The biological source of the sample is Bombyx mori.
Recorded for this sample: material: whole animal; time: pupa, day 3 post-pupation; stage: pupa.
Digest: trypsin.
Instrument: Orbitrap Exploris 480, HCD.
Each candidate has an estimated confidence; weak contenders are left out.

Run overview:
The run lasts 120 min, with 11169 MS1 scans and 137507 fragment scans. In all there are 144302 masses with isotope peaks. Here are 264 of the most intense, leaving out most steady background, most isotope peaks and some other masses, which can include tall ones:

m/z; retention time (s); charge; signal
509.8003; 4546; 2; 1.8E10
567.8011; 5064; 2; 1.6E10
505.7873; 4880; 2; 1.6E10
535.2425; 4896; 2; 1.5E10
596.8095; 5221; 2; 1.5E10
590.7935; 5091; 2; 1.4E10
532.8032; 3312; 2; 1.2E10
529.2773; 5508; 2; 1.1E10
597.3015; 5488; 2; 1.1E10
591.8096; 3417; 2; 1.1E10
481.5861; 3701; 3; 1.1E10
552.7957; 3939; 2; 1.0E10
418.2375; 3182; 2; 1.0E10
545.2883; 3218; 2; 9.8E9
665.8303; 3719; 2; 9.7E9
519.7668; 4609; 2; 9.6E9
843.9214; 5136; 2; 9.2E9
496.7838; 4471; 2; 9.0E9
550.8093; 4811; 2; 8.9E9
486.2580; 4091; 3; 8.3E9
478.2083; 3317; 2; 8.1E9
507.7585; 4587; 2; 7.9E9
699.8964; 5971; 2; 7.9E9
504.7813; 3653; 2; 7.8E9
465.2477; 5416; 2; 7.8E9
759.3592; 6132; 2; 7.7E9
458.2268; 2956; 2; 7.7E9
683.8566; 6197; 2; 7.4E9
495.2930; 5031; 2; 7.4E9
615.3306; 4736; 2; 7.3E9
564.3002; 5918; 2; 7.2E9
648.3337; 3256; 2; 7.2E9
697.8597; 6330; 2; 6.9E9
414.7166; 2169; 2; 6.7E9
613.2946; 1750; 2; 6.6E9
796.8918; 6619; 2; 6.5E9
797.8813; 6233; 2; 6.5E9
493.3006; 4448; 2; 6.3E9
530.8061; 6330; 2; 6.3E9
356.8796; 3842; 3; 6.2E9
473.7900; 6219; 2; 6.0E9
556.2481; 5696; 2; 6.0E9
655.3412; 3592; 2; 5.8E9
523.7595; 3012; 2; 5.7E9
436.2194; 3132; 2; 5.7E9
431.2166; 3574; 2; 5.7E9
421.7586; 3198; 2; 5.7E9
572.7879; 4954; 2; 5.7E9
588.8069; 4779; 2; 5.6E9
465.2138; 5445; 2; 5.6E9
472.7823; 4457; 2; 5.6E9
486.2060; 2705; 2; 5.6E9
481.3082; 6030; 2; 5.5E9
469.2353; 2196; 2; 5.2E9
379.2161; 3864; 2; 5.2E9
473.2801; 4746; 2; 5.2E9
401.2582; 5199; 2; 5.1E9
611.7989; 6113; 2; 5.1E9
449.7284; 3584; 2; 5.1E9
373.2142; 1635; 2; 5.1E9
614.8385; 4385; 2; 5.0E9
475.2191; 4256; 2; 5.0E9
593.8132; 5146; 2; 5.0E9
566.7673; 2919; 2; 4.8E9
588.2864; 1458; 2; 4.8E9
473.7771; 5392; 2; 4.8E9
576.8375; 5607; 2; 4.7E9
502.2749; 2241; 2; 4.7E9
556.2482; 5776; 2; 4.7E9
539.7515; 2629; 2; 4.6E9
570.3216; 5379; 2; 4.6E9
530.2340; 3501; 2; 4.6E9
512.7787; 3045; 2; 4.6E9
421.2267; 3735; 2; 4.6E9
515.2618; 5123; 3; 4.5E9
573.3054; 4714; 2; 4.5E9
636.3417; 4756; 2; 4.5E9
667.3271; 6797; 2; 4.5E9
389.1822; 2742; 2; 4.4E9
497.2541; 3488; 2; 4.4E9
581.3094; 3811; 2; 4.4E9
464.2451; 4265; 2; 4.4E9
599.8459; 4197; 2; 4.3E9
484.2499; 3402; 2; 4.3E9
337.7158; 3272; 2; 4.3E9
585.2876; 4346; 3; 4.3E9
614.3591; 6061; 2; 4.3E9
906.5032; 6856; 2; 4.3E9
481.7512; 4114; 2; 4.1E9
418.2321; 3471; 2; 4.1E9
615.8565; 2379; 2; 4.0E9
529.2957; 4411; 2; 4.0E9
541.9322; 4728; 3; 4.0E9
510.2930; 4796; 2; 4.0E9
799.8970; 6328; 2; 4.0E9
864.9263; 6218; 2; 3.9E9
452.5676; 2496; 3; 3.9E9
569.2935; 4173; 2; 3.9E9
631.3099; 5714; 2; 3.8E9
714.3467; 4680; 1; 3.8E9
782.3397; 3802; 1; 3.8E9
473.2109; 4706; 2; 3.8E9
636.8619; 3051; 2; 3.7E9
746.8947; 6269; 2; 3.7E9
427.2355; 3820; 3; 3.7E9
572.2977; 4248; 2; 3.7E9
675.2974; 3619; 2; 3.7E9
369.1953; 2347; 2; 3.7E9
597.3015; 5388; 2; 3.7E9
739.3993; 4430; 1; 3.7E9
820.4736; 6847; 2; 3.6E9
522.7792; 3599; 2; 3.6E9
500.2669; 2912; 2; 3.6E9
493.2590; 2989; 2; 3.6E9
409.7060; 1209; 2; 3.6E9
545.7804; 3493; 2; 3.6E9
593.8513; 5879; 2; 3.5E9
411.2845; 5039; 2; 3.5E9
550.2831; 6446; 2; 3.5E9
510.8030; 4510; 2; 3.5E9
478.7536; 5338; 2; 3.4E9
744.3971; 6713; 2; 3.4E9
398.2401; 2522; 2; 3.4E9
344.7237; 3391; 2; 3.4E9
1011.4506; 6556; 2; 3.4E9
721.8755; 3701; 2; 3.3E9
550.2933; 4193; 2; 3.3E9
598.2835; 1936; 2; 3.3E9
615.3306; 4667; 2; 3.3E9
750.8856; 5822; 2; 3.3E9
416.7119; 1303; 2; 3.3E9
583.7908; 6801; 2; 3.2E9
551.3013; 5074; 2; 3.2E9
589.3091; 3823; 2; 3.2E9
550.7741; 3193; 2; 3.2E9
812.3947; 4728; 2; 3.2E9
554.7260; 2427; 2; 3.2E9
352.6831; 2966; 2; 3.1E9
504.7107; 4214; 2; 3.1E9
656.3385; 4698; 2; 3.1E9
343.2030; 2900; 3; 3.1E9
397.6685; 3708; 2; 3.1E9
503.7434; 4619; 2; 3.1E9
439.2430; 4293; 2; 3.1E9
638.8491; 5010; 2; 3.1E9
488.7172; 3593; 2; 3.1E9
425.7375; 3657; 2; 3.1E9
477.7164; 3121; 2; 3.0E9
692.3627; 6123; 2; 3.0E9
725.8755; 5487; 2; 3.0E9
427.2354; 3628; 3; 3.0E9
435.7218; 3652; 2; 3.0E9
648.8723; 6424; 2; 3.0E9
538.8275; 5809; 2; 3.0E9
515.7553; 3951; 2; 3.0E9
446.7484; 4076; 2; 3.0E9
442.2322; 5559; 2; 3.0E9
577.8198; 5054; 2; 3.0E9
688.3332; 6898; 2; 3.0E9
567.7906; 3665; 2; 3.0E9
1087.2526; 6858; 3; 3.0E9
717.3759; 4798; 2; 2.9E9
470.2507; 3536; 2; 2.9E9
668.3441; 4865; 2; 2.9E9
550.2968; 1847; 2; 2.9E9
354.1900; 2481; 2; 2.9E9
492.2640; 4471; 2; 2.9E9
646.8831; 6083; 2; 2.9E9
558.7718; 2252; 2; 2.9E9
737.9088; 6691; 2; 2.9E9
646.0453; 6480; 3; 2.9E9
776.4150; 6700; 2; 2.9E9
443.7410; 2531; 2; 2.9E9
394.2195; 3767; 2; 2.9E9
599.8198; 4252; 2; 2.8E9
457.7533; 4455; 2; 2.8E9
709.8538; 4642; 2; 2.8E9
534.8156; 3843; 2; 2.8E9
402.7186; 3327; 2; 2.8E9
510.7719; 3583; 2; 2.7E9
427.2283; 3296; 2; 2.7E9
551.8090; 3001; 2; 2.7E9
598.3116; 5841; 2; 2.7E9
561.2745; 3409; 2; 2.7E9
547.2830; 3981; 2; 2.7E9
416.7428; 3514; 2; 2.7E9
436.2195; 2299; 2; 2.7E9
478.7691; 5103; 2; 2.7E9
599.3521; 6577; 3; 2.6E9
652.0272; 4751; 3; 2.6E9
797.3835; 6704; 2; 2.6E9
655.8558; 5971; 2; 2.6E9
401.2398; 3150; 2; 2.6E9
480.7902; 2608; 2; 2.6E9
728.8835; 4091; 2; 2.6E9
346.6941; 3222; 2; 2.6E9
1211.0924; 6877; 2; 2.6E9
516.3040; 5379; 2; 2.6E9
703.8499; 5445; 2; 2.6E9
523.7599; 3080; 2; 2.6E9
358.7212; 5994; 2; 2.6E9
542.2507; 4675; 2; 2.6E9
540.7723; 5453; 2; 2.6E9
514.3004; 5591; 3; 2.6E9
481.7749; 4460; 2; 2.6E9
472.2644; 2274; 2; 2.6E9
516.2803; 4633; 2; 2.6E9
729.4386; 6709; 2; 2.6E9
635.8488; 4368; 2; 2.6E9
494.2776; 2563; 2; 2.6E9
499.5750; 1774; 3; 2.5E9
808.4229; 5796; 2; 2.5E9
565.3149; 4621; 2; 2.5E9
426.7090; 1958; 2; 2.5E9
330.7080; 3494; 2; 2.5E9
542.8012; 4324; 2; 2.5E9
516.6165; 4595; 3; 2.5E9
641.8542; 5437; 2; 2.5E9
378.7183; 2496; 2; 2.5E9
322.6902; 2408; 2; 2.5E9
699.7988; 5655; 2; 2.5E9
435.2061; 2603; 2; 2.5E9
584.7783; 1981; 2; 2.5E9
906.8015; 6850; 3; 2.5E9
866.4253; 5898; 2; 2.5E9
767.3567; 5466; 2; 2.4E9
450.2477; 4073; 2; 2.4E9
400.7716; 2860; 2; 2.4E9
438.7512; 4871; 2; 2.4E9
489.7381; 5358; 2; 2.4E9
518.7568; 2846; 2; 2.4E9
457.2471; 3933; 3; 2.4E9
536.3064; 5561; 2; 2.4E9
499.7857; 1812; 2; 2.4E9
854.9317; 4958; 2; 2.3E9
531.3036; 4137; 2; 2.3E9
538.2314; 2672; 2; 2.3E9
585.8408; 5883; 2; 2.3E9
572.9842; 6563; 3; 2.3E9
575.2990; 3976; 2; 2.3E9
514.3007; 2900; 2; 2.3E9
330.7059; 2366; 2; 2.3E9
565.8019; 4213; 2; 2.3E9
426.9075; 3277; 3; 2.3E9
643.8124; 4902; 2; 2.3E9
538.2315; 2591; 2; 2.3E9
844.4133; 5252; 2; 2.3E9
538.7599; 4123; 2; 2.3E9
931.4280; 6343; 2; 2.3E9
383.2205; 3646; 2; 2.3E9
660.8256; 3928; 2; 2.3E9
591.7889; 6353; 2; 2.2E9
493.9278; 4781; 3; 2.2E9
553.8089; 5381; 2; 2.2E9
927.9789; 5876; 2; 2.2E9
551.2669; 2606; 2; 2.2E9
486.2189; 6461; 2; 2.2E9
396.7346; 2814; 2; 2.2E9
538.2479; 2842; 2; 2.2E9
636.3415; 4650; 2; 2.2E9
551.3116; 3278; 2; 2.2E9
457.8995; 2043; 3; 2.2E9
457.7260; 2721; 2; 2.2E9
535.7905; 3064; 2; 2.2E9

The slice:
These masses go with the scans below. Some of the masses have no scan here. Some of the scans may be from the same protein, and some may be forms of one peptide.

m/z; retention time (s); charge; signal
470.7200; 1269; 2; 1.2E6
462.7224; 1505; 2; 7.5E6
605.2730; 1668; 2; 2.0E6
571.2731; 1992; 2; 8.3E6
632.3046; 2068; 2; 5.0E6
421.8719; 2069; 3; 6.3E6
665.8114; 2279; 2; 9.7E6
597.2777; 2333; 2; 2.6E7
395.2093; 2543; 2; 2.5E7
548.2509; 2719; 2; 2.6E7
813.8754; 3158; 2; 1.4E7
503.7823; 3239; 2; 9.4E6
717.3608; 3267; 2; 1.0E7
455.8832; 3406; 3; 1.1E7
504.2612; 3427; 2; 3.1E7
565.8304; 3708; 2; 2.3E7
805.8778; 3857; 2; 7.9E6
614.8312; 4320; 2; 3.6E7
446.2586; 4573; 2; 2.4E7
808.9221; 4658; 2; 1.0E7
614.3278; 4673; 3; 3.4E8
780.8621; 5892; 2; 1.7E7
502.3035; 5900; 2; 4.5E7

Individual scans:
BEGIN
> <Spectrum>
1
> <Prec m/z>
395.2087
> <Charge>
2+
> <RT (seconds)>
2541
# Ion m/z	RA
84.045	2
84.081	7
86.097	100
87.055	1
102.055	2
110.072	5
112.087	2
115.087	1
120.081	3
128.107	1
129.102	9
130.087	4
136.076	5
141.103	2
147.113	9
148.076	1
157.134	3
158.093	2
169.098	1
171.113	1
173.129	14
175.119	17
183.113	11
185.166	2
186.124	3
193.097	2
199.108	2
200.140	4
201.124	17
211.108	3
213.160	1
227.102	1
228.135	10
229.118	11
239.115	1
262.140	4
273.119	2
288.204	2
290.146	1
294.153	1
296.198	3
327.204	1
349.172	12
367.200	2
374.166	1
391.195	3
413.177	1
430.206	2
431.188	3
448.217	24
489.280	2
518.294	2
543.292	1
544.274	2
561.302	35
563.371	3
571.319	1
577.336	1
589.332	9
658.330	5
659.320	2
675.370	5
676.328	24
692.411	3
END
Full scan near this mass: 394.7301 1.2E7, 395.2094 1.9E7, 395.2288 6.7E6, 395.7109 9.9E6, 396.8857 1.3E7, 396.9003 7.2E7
Leading candidate: LDLGTDR, firm
Identified fragments: 86.097 imm. L/I, 112.087 imm. R-NH3, 158.093 y1-NH3, 171.113 internal LG, 175.119 y1, 201.124 a2, 211.108 b2-H2O, 229.118 b2, 273.119 y2-NH3, 290.146 y2, 374.166 y3-NH3, 391.195 y3, 430.206 y4-H2O, 431.188 y4-NH3, 448.217 y4, 543.292 y5-H2O, 544.274 y5-NH3, 561.302 y5, 676.328 y6

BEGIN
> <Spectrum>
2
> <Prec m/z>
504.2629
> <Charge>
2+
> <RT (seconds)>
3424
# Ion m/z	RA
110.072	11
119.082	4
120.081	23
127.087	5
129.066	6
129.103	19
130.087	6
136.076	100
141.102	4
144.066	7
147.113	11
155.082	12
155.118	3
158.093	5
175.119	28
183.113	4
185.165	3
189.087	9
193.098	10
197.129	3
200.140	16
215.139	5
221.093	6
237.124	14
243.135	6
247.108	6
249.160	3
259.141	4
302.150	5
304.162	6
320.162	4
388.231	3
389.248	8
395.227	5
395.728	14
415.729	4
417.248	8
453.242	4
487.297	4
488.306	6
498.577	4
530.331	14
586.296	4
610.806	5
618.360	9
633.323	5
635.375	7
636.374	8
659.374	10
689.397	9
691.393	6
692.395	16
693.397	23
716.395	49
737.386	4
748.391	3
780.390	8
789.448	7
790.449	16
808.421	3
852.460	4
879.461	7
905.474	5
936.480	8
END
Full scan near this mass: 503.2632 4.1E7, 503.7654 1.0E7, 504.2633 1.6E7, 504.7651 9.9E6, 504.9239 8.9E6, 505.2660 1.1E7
Leading candidate: AGYGELIER, firm
Identified fragments: 129.066 b2, 136.076 imm. Y, 158.093 y1-NH3, 175.119 y1, 304.162 y2, 417.248 y3, 530.331 y4, 659.374 y5, 716.395 y6, 879.461 y7, 936.480 y8

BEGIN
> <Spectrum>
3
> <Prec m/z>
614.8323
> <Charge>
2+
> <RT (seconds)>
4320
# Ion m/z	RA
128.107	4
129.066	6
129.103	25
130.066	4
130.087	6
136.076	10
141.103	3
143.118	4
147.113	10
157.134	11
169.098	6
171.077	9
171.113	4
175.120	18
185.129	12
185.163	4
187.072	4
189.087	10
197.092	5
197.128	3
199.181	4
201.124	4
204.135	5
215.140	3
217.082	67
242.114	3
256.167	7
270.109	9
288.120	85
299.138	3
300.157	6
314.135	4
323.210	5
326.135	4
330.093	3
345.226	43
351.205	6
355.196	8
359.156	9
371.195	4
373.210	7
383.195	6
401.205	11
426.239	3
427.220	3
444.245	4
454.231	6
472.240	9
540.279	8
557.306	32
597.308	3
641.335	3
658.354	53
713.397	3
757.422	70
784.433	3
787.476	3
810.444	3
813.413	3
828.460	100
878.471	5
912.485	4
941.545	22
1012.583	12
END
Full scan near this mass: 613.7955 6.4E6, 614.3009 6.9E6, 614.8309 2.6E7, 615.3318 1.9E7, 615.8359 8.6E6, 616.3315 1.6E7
Leading candidate: TDALAVTPDGLR, firm
Identified fragments: 143.118 internal AV-CO, 157.134 internal AL-CO, 171.113 internal AV, 175.120 y1, 185.129 internal AL, 187.072 internal DA, 189.087 a2, 201.124 internal VT, 217.082 b2, 256.167 internal ALA, 270.109 b3-H2O, 288.120 b3, 300.157 internal DAL, 314.135 internal TPD, 345.226 y3, 371.195 internal DALA, 373.210 a4, 383.195 b4-H2O, 401.205 b4, 444.245 a5, 454.231 b5-H2O, 472.240 b5, 540.279 y5-NH3, 557.306 y5, 658.354 y6, 757.422 y7, 810.444 y8-H2O, 828.460 y8, 941.545 y9, 1012.583 y10

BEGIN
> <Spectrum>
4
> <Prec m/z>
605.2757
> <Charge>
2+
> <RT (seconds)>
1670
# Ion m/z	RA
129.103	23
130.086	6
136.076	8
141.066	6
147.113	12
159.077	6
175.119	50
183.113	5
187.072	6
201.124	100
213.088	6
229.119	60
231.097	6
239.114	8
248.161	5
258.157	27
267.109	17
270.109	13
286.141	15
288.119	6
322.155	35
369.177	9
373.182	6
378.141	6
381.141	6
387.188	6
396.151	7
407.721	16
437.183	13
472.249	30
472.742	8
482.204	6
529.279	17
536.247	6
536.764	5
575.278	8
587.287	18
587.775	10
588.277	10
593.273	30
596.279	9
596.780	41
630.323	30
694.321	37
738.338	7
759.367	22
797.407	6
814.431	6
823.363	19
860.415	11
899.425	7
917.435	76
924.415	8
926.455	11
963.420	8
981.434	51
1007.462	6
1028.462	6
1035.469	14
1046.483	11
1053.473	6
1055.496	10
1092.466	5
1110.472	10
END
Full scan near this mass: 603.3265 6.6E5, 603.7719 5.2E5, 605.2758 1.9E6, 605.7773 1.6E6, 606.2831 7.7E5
Leading candidate: VEGTETGVDM(ox)R, firm
Identified fragments: 141.066 internal GT-H2O, 159.077 internal GT, 175.119 y1, 187.072 internal EG, 201.124 a2, 213.088 internal TE-H2O, 229.119 b2, 231.097 internal TE, 258.157 y2-CH4SO, 270.109 internal EGT-H2O, 286.141 b3, 288.119 internal EGT, 322.155 y2, 369.177 b4-H2O, 373.182 y3-CH4SO, 387.188 b4, 437.183 y3, 536.247 y4, 593.273 y5, 630.323 y6-CH4SO, 694.321 y6, 759.367 y7-CH4SO, 823.363 y7, 860.415 y8-CH4SO, 917.435 y9-CH4SO, 924.415 y8, 963.420 y9-H2O, 981.434 y9, 1046.483 y10-CH4SO, 1092.466 y10-H2O, 1110.472 y10

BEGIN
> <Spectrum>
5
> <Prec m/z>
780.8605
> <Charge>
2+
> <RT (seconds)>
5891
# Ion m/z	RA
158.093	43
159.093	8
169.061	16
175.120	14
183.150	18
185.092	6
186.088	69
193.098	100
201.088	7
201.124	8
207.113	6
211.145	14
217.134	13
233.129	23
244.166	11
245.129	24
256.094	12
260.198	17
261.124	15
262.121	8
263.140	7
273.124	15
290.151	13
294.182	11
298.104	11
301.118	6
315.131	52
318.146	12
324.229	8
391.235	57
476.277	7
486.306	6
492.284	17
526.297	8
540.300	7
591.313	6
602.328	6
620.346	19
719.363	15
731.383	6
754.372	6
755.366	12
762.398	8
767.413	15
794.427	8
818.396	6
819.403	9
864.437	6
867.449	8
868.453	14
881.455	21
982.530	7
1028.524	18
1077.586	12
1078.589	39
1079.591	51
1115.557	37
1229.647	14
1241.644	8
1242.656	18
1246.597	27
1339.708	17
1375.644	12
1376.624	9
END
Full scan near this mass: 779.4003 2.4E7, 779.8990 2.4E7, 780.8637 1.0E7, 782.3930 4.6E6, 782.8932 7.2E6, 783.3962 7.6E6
Leading candidate: NAEMSFNFGATPFK, firm
Identified fragments: 158.093 a2, 169.061 b2-NH3, 186.088 b2, 294.182 y2, 298.104 b3-NH3, 315.131 b3, 391.235 y3, 492.284 y4, 602.328 y6-H2O, 620.346 y6, 767.413 y7, 881.455 y8, 1028.524 y9, 1115.557 y10, 1246.597 y11, 1375.644 y12

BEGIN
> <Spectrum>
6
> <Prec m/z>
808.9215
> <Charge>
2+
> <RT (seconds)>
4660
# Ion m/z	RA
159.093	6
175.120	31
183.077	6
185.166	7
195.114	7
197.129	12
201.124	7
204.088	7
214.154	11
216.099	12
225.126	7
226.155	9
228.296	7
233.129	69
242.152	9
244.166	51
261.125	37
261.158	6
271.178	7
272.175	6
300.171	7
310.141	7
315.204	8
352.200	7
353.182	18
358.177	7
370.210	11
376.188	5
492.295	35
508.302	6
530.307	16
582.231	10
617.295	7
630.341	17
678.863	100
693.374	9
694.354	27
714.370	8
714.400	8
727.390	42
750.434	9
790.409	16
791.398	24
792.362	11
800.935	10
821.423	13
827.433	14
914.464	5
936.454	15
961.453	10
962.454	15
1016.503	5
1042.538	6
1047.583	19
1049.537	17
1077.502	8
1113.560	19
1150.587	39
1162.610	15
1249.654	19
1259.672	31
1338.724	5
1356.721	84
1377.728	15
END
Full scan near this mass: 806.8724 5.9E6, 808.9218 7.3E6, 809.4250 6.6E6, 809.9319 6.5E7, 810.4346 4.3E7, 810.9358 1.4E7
Leading candidate: YPPPN(deam)GYIAISQAPK, firm
Identified fragments: 195.114 internal PP, 201.124 internal IS, 216.099 internal SQ, 226.155 y2-H2O, 233.129 a2, 244.166 y2, 261.125 b2, 310.141 internal PPN(deam), 315.204 y3, 358.177 b3, 617.295 internal PN(deam)GYIA, 630.341 y12(2+), 678.863 y13(2+), 727.390 y14(2+), 1047.583 y10, 1162.610 y11, 1259.672 y12, 1338.724 y13-H2O, 1356.721 y13

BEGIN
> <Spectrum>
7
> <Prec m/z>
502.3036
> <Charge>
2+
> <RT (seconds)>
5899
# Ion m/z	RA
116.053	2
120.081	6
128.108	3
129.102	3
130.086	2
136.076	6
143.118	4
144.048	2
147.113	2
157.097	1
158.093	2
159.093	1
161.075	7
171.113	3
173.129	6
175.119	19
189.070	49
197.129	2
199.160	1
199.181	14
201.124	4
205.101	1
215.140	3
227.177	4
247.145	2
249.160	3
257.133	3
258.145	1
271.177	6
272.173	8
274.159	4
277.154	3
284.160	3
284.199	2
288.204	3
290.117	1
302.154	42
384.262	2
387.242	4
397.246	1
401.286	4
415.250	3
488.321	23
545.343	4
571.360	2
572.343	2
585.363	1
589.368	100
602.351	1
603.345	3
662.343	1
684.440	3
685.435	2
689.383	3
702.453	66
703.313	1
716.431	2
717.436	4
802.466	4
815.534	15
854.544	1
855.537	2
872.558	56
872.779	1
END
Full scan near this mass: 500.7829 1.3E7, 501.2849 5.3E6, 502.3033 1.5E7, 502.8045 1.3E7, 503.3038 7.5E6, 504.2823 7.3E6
Leading candidate: MGLITSLIR, firm
Identified fragments: 143.118 internal GL-CO, 158.093 y1-NH3, 161.075 a2, 171.113 internal GL, 173.129 internal SL-CO, 175.119 y1, 189.070 b2, 197.129 internal IT-H2O, 199.181 internal LI-CO, 201.124 internal SL, 215.140 internal IT, 227.177 internal LI, 271.177 y2-NH3, 274.159 a3, 284.199 internal GLI, 288.204 y2, 302.154 b3, 384.262 y3-NH3, 401.286 y3, 488.321 y4, 571.360 y5-H2O, 572.343 y5-NH3, 589.368 y5, 684.440 y6-H2O, 702.453 y6, 815.534 y7, 854.544 y8-H2O, 855.537 y8-NH3, 872.558 y8

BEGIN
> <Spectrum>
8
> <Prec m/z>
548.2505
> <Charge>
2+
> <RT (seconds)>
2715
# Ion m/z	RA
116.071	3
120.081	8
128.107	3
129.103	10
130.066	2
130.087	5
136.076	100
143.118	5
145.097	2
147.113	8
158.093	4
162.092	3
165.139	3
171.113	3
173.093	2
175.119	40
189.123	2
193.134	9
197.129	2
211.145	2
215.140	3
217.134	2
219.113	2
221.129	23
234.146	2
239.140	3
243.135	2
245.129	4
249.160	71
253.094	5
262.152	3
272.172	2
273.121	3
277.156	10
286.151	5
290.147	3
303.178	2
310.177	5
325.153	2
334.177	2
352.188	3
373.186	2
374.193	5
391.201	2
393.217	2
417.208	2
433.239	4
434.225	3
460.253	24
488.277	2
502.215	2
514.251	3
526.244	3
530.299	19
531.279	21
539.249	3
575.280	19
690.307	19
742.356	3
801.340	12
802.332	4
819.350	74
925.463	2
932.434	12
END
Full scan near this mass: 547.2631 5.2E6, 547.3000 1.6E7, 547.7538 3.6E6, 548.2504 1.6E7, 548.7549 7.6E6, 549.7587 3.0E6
Leading candidate: YIEDDGLDR, firm
Identified fragments: 136.076 imm. Y, 143.118 internal GL-CO, 158.093 y1-NH3, 171.113 internal GL, 175.119 y1, 215.140 internal IE-CO, 243.135 internal IE, 249.160 a2, 273.121 y2-NH3, 277.156 b2, 290.147 y2, 460.253 y4, 539.249 precursor-H2O(2+), 575.280 y5, 690.307 y6, 801.340 y7-H2O, 819.350 y7, 932.434 y8

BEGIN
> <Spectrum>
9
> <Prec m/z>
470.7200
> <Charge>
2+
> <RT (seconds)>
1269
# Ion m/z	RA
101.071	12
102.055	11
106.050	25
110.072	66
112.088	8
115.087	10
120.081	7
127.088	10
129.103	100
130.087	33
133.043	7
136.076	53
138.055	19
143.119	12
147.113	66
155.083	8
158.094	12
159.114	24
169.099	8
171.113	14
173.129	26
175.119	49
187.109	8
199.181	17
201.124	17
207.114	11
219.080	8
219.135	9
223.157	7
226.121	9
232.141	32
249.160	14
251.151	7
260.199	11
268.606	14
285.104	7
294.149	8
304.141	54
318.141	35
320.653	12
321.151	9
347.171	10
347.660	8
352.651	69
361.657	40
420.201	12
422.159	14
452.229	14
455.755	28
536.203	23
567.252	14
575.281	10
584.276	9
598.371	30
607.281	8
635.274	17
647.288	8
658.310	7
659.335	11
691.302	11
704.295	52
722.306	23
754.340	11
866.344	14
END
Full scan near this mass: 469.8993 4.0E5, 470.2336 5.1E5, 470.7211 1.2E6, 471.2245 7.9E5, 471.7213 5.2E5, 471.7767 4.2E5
Leading candidate: M(ox)HHNVSIS, good
Identified fragments: 106.050 y1, 110.072 imm. H, 201.124 y2-H2O, 219.135 y2, 268.606 b4(2+), 285.104 b2, 318.141 b5(2+), 352.651 b6-H2O(2+), 361.657 b6(2+), 422.159 b3, 536.203 b4, 607.281 a5, 635.274 b5, 658.310 b6-CH4SO, 704.295 b6-H2O, 722.306 b6

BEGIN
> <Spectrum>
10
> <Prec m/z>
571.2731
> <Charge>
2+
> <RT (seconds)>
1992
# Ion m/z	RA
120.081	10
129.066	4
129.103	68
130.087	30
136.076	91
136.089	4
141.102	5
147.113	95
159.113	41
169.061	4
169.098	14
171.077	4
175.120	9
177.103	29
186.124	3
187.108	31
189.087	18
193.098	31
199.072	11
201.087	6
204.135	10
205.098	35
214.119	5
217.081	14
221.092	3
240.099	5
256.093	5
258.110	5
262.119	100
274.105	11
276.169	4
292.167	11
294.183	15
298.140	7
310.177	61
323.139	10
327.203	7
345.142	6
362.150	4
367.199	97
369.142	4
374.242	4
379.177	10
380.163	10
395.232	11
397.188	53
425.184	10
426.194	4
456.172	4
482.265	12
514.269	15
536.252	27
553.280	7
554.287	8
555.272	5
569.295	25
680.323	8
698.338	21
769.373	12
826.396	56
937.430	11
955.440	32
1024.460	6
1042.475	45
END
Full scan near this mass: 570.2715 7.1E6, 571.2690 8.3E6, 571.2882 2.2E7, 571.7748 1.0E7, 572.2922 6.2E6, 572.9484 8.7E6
Leading candidate: VSEGAESSTFK, firm
Identified fragments: 120.081 imm. F, 129.103 y1-H2O, 130.087 y1-NH3, 147.113 y1, 159.113 a2, 169.098 b2-H2O, 187.108 b2, 240.099 internal EGA-H2O, 256.093 internal SEG-H2O, 258.110 internal EGA, 274.105 internal SEG, 276.169 y2-H2O, 294.183 y2, 298.140 b3-H2O, 345.142 internal SEGA, 395.232 y3, 482.265 y4, 569.295 y5, 680.323 y6-H2O, 698.338 y6, 769.373 y7, 826.396 y8, 937.430 y9-H2O, 955.440 y9, 1024.460 y10-H2O, 1042.475 y10

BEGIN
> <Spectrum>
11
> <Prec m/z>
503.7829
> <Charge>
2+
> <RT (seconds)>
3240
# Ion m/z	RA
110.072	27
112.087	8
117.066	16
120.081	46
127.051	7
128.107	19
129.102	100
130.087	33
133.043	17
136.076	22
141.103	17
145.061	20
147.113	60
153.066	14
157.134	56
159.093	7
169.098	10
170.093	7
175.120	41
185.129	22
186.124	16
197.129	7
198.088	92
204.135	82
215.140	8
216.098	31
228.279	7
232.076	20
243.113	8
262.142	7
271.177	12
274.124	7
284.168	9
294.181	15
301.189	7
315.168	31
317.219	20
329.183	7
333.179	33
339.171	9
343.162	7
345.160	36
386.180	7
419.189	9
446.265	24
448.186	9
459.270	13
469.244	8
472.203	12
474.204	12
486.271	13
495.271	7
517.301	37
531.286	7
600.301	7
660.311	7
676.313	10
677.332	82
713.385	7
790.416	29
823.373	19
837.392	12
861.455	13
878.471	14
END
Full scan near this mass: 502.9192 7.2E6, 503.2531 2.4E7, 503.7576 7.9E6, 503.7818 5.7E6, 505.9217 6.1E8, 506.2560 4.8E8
Leading candidate: KDNLEIFK, tentative
Identified fragments: 120.081 imm. F, 129.102 y1-H2O, 130.087 y1-NH3, 147.113 y1, 294.181 y2, 495.271 precursor-NH3(2+), 600.301 b5, 713.385 b6, 878.471 y7

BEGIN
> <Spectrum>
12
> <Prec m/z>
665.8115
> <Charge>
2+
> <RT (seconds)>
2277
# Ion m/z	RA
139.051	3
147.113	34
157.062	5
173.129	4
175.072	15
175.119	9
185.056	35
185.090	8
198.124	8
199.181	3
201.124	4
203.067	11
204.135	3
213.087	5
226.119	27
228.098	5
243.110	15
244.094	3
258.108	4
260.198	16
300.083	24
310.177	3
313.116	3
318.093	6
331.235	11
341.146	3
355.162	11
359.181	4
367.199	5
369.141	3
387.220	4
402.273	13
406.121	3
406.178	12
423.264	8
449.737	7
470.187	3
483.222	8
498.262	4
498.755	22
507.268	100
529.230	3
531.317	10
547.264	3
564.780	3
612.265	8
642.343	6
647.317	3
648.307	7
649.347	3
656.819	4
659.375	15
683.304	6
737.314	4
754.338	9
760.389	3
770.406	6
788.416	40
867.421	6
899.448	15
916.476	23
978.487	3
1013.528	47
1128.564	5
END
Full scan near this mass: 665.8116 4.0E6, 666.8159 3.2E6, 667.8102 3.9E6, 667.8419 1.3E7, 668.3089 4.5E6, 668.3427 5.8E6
Leading candidate: DSDPQEQEAALK, firm
Identified fragments: 147.113 y1, 175.072 a2, 185.056 b2-H2O, 198.124 internal PQ-CO, 203.067 b2, 213.087 internal DP, 226.119 internal PQ, 258.108 internal QE, 260.198 y2, 300.083 b3-H2O, 318.093 b3, 331.235 y3, 341.146 internal DPQ, 355.162 internal PQE, 402.273 y4, 449.737 y8-H2O(2+), 470.187 internal DPQE, 483.222 internal PQEQ, 498.262 y9-H2O(2+), 498.755 y9-NH3(2+), 507.268 y9(2+), 531.317 y5, 564.780 y10(2+), 612.265 internal PQEQE, 642.343 y6-NH3, 659.375 y6, 683.304 internal PQEQEA, 770.406 y7-H2O, 788.416 y7, 899.448 y8-NH3, 916.476 y8, 1013.528 y9, 1128.564 y10

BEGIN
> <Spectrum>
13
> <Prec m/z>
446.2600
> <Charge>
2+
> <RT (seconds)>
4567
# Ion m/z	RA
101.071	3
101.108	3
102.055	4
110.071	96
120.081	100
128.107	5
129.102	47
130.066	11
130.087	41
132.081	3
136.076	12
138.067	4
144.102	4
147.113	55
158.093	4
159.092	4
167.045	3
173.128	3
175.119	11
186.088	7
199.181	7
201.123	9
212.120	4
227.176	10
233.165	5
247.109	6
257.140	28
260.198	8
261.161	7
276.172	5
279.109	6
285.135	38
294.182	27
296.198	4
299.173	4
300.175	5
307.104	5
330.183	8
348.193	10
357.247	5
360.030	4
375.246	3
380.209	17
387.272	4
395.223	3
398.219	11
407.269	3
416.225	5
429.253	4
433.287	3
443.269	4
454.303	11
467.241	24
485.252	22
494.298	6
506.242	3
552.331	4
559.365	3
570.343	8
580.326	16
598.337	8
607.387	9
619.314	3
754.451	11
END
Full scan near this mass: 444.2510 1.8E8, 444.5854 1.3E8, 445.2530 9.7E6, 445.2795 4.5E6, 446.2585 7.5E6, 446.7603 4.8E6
Leading candidate: HFLSIFK, firm
Identified fragments: 101.108 imm. K, 110.071 imm. H, 120.081 imm. F, 129.102 y1-H2O, 130.087 y1-NH3, 147.113 y1, 173.128 internal LS-CO, 201.123 internal LS, 233.165 internal FL-CO, 257.140 a2, 261.161 internal FL, 276.172 y2-H2O, 285.135 b2, 294.182 y2, 330.183 internal FLS-H2O, 348.193 internal FLS, 380.209 b3-H2O, 398.219 b3, 407.269 y3, 467.241 b4-H2O, 485.252 b4, 494.298 y4, 570.343 a5, 580.326 b5-H2O, 598.337 b5, 607.387 y5, 754.451 y6

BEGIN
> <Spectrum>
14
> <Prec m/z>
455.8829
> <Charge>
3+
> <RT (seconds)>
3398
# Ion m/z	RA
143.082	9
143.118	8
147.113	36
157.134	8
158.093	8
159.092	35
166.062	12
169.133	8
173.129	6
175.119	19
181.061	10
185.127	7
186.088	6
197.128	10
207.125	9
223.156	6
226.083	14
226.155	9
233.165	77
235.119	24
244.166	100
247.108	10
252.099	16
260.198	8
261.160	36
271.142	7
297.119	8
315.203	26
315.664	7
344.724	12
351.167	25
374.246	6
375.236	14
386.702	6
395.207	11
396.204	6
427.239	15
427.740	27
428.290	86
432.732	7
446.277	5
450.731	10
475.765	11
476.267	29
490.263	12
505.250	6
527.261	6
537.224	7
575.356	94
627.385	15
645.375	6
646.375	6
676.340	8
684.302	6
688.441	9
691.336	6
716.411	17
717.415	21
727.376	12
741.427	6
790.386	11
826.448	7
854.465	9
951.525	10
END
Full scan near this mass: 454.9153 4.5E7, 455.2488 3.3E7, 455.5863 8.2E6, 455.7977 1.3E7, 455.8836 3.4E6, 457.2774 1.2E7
Leading candidate: QYFHNWDTVR, good
Identified fragments: 158.093 y1-NH3, 159.092 imm. W, 175.119 y1, 375.236 y3, 490.263 y4, 676.340 y5, 790.386 y6

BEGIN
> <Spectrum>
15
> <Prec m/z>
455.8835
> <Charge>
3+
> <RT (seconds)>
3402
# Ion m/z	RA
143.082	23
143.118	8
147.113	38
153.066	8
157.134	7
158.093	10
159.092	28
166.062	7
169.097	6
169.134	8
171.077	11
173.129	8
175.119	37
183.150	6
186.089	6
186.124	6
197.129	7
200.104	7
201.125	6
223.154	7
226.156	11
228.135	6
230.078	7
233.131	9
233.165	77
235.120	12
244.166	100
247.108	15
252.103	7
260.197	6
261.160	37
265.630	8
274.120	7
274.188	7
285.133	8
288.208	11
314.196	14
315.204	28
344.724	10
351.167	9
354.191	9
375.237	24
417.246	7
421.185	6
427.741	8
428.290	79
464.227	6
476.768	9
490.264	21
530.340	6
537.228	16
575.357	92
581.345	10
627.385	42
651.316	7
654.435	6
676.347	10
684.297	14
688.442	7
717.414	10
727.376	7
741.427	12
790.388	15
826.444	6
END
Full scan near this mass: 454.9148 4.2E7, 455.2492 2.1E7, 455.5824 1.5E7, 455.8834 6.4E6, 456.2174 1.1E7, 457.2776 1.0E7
The same precursor as scan 14 and at about the same time. Recurring here: that scan's y1, y3, y4, y5 and y6.
Leading candidate: QYFHNWDTVR, firm
Identified fragments: 158.093 y1-NH3, 159.092 imm. W, 175.119 y1, 274.120 b2-H2O, 274.188 y2, 375.237 y3, 421.185 b3-H2O, 464.227 y7(2+), 490.264 y4, 676.347 y5, 790.388 y6

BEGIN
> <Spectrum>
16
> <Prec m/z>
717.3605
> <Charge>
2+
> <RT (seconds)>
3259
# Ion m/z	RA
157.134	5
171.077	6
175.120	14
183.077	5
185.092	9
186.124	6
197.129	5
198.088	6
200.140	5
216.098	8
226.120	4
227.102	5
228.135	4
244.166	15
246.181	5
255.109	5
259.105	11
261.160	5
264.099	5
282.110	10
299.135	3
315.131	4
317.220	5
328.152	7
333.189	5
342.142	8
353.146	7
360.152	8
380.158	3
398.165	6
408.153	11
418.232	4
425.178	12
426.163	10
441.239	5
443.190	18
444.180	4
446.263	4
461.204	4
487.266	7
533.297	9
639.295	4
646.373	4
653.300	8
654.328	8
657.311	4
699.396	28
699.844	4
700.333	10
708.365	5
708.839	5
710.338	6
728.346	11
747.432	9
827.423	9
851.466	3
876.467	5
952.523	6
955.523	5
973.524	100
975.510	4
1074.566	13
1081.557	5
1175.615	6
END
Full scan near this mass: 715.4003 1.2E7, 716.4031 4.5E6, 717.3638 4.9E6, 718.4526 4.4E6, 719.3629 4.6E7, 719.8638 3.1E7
Leading candidate: SGNTTPETLSEAVK, firm
Identified fragments: 198.088 internal NT-H2O, 216.098 internal NT, 227.102 internal PE, 246.181 y2, 259.105 b3, 317.220 y3, 328.152 internal TPE, 342.142 b4-H2O, 360.152 b4, 441.239 internal PETL, 443.190 b5-H2O, 444.180 b5-NH3, 446.263 y4, 461.204 b5, 487.266 y9(2+), 533.297 y5, 646.373 y6, 657.311 internal PETLSE, 708.365 precursor-H2O(2+), 708.839 precursor-NH3(2+), 747.432 y7, 876.467 y8, 955.523 y9-H2O, 973.524 y9, 1074.566 y10, 1175.615 y11

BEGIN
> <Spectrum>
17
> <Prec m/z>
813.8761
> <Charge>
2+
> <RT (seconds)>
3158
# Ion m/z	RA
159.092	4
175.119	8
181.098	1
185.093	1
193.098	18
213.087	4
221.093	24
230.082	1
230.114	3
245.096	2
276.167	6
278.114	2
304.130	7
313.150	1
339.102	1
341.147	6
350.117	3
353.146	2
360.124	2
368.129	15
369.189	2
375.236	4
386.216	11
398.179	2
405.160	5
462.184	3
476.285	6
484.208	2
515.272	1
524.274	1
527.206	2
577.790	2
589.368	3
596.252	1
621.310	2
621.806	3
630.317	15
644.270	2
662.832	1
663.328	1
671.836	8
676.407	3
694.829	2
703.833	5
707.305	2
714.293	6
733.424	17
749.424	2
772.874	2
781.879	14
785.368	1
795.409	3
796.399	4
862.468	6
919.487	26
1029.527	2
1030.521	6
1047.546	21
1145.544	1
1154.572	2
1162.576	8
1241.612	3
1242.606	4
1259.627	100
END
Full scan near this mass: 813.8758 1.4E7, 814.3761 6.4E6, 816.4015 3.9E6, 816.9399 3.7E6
Leading candidate: GYM(ox)PDQGEGSLTVTR, firm
Identified fragments: 175.119 y1, 185.093 internal PD-CO, 193.098 a2, 213.087 internal PD, 221.093 b2, 245.096 internal M(ox)P, 276.167 y2, 304.130 b3-CH4SO, 341.147 internal PDQ, 350.117 b3-H2O, 360.124 internal M(ox)PD, 368.129 b3, 375.236 y3, 476.285 y4, 515.272 y10-H2O(2+), 524.274 y10(2+), 589.368 y5, 621.310 y12-H2O(2+), 621.806 y12-NH3(2+), 630.317 y12(2+), 644.270 b6-CH4SO, 671.836 y13-CH4SO(2+), 676.407 y6, 694.829 y13-H2O(2+), 703.833 y13(2+), 733.424 y7, 781.879 precursor-CH4SO(2+), 785.368 y14(2+), 862.468 y8, 919.487 y9, 1029.527 y10-H2O, 1030.521 y10-NH3, 1047.546 y10, 1145.544 y11-NH3, 1162.576 y11, 1241.612 y12-H2O, 1242.606 y12-NH3, 1259.627 y12

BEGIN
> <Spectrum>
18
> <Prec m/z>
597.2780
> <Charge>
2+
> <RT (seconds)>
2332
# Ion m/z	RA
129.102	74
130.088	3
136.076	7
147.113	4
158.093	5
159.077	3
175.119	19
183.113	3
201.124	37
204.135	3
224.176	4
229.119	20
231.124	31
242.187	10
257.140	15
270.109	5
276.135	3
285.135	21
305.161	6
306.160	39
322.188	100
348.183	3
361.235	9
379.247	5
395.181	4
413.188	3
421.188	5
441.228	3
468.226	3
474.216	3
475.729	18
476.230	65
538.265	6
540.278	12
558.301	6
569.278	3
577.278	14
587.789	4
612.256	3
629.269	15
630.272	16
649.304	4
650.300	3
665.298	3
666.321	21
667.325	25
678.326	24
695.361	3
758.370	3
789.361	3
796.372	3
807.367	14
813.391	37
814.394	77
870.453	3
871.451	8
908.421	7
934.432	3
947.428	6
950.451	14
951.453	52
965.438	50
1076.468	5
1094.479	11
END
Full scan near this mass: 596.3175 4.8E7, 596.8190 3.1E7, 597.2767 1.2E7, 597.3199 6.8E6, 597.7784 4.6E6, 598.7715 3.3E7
Relative to scan 4, this peptide measures about 16.00 Da lighter. The peaks in common include that scan's b2 and y1. Moved by the same mass: that scan's y2 to 306.160, y3 to 421.188, y5 to 577.278, y6 to 678.326, y7 to 807.367.
Leading candidate: VEGTETGVDMR, firm
Identified fragments: 158.093 y1-NH3, 175.119 y1, 201.124 a2, 229.119 b2, 306.160 y2, 395.181 y7-H2O(2+), 421.188 y3, 474.216 y9-H2O(2+), 577.278 y5, 678.326 y6, 789.361 y7-H2O, 807.367 y7, 908.421 y8, 947.428 y9-H2O, 965.438 y9, 1076.468 y10-H2O, 1094.479 y10

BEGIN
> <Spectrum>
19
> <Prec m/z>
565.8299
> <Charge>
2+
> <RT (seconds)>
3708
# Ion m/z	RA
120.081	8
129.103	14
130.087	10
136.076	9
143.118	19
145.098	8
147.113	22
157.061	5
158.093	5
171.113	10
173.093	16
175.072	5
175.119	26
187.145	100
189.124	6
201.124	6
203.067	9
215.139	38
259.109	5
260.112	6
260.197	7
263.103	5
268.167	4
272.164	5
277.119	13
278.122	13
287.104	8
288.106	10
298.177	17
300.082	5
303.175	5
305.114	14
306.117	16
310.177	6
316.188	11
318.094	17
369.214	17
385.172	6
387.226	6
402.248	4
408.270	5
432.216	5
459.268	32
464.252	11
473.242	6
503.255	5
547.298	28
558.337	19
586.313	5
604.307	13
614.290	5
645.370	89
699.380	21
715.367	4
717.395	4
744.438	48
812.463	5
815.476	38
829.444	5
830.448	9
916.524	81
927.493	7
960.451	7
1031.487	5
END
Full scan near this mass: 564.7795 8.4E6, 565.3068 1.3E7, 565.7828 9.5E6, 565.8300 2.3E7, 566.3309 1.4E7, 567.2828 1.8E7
Leading candidate: TLTAVSVGVAGR, firm
Identified fragments: 145.098 internal TA-CO, 158.093 y1-NH3, 173.093 internal TA, 175.119 y1, 187.145 a2, 215.139 b2, 298.177 b3-H2O, 303.175 y3, 316.188 b3, 369.214 b4-H2O, 387.226 b4, 402.248 y4, 459.268 y5, 558.337 y6, 645.370 y7, 744.438 y8, 815.476 y9, 916.524 y10
Probable co-eluting peptide: VANMELYYK [z=2] - 147.113 y1, 171.113 b2, 310.177 y2, 473.242 y3, 715.367 y5, 960.451 y7, 1031.487 y8

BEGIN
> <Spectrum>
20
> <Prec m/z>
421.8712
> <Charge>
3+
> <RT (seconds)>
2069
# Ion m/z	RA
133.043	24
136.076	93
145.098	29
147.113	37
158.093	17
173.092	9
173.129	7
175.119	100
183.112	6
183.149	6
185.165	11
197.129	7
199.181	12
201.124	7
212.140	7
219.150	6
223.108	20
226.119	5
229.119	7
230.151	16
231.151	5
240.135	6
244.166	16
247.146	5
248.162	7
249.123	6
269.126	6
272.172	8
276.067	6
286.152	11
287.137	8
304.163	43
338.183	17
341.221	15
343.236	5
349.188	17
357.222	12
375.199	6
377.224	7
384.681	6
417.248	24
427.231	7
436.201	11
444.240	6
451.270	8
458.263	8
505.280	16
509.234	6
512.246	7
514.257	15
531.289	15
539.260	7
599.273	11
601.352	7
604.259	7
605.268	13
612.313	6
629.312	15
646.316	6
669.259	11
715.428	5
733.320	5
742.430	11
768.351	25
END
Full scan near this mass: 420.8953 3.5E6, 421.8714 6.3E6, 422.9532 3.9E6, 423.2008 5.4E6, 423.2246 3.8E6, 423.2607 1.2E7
Leading candidate: TKLDC(cam)DNLER, firm
Identified fragments: 133.043 imm. C(cam), 158.093 y1-NH3, 175.119 y1, 212.140 b2-H2O, 230.151 b2, 286.152 y2-H2O, 287.137 y2-NH3, 304.163 y2, 343.236 b3, 417.248 y3, 458.263 b4, 514.257 y4-NH3, 531.289 y4, 646.316 y5, 733.320 b6

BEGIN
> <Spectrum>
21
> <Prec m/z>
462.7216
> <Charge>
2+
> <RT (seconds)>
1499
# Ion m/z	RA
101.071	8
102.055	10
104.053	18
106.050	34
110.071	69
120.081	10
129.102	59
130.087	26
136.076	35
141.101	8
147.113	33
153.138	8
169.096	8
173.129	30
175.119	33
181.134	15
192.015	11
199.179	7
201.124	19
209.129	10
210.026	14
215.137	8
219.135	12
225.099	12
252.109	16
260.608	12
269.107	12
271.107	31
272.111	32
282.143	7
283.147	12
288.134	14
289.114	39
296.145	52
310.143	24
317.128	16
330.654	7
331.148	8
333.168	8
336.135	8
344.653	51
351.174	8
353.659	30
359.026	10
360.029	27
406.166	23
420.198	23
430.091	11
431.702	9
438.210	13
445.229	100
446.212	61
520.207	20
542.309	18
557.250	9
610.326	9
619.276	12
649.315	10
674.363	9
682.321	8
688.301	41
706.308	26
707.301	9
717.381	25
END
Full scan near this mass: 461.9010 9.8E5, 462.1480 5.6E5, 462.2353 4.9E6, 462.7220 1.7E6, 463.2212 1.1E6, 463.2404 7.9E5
Compared with scan 9, the neutral mass is about 16.00 Da lighter. Shared peaks include that scan's y1 and y2. Shifted by that mass, divided by the ion's charge: that scan's b2 to 269.107, b3 to 406.166, b4 to 520.207, b4(2+) to 260.608, b5 to 619.276.
Leading candidate: MHHNVSIS, fair
Identified fragments: 104.053 imm. M, 106.050 y1, 110.071 imm. H, 201.124 y2-H2O, 219.135 y2, 260.608 b4(2+), 269.107 b2, 310.143 b5(2+), 344.653 b6-H2O(2+), 353.659 b6(2+), 406.166 b3, 438.210 internal HNVS, 520.207 b4, 619.276 b5, 688.301 b6-H2O, 706.308 b6

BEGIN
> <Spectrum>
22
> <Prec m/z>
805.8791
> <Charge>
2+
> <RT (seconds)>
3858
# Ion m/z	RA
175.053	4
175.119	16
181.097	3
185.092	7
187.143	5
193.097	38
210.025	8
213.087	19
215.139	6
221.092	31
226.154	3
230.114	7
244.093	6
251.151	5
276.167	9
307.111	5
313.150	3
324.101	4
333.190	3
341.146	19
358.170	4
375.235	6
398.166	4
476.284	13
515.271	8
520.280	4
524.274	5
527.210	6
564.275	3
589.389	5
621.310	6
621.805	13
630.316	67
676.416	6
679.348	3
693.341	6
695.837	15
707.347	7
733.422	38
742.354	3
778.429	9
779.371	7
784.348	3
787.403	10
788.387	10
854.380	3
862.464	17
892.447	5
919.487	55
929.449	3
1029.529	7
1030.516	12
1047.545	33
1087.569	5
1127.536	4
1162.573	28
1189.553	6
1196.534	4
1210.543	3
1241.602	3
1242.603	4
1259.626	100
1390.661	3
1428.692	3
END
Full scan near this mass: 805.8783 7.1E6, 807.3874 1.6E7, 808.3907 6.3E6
Against scan 17, the neutral mass is about 15.99 Da lighter. The peaks in common include that scan's y7, y8, y9, y10, y10(2+), y11, y12 and y12(2+). Shifted by that mass, divided by the ion's charge: scan 17's y13(2+) to 695.837.
Leading candidate: GYMPDQGEGSLTVTR, firm
Identified fragments: 175.119 y1, 185.092 internal PD-CO, 187.143 internal LT-CO, 193.097 a2, 213.087 internal PD, 215.139 internal LT, 221.092 b2, 244.093 internal DQ, 276.167 y2, 341.146 internal PDQ, 375.235 y3, 398.166 internal PDQG, 476.284 y4, 515.271 y10-H2O(2+), 524.274 y10(2+), 527.210 internal PDQGE, 621.310 y12-H2O(2+), 621.805 y12-NH3(2+), 630.316 y12(2+), 695.837 y13(2+), 733.422 y7, 862.464 y8, 919.487 y9, 1029.529 y10-H2O, 1030.516 y10-NH3, 1047.545 y10, 1162.573 y11, 1242.603 y12-NH3, 1259.626 y12, 1390.661 y13

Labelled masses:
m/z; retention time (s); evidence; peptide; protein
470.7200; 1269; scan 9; M(ox)HHNVSIS; ATP-dependent RNA helicase (A0A8R2QYR7)
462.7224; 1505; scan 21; MHHNVSIS (uncertain); ATP-dependent RNA helicase (A0A8R2QYR7), if the peptide is right
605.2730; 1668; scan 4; VEGTETGVDM(ox)R; Gelsolin (A0A8R1WGR3)
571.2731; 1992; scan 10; VSEGAESSTFK; Gelsolin (A0A8R1WGR3)
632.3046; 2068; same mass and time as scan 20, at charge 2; TKLDC(cam)DNLER; ATP-dependent RNA helicase (A0A8R2QYR7)
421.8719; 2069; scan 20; TKLDC(cam)DNLER; ATP-dependent RNA helicase (A0A8R2QYR7)
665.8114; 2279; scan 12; DSDPQEQEAALK; Gelsolin (A0A8R1WGR3)
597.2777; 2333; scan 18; VEGTETGVDMR; Gelsolin (A0A8R1WGR3)
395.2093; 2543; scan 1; LDLGTDR; ATP-dependent RNA helicase (A0A8R2QYR7)
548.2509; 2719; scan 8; YIEDDGLDR; Gelsolin (A0A8R1WGR3)
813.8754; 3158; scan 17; GYM(ox)PDQGEGSLTVTR; Gelsolin (A0A8R1WGR3)
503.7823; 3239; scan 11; KDNLEIFK (uncertain); ATP-dependent RNA helicase (A0A8R2QYR7), if the peptide is right
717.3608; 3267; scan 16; SGNTTPETLSEAVK; ATP-dependent RNA helicase (A0A8R2QYR7)
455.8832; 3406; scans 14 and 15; QYFHNWDTVR; Gelsolin (A0A8R1WGR3)
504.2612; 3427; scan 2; AGYGELIER; ATP-dependent RNA helicase (A0A8R2QYR7)
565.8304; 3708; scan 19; TLTAVSVGVAGR; Gelsolin (A0A8R1WGR3)
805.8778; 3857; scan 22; GYMPDQGEGSLTVTR; Gelsolin (A0A8R1WGR3)
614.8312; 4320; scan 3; TDALAVTPDGLR; ATP-dependent RNA helicase (A0A8R2QYR7)
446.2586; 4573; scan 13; HFLSIFK; Gelsolin (A0A8R1WGR3)
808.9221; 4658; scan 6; YPPPN(deam)GYIAISQAPK; ATP-dependent RNA helicase (A0A8R2QYR7)
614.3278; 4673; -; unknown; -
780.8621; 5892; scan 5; NAEMSFNFGATPFK; ATP-dependent RNA helicase (A0A8R2QYR7)
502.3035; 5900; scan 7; MGLITSLIR; peptidyl-tRNA hydrolase (A0A8R2AF77)

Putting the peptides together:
- Scans 1, 2, 3, 5, 6, 9, 16 and 20: 8 peptides of ATP-dependent RNA helicase (A0A8R2QYR7). These scans cover residues 95-106, 153-159, 232-260, 374-382, 472-485, 510-519 and 721-728 of its 728 residues. Scans 11 and 21 may belong here too.
- Scans 4, 8, 10, 12, 13, 14, 15, 17, 18, 19 and 22: 8 peptides of Gelsolin (A0A8R1WGR3). These scans cover residues 326-346, 385-399, 485-491, 524-534, 566-577, 630-641 and 693-701 of its 751 residues.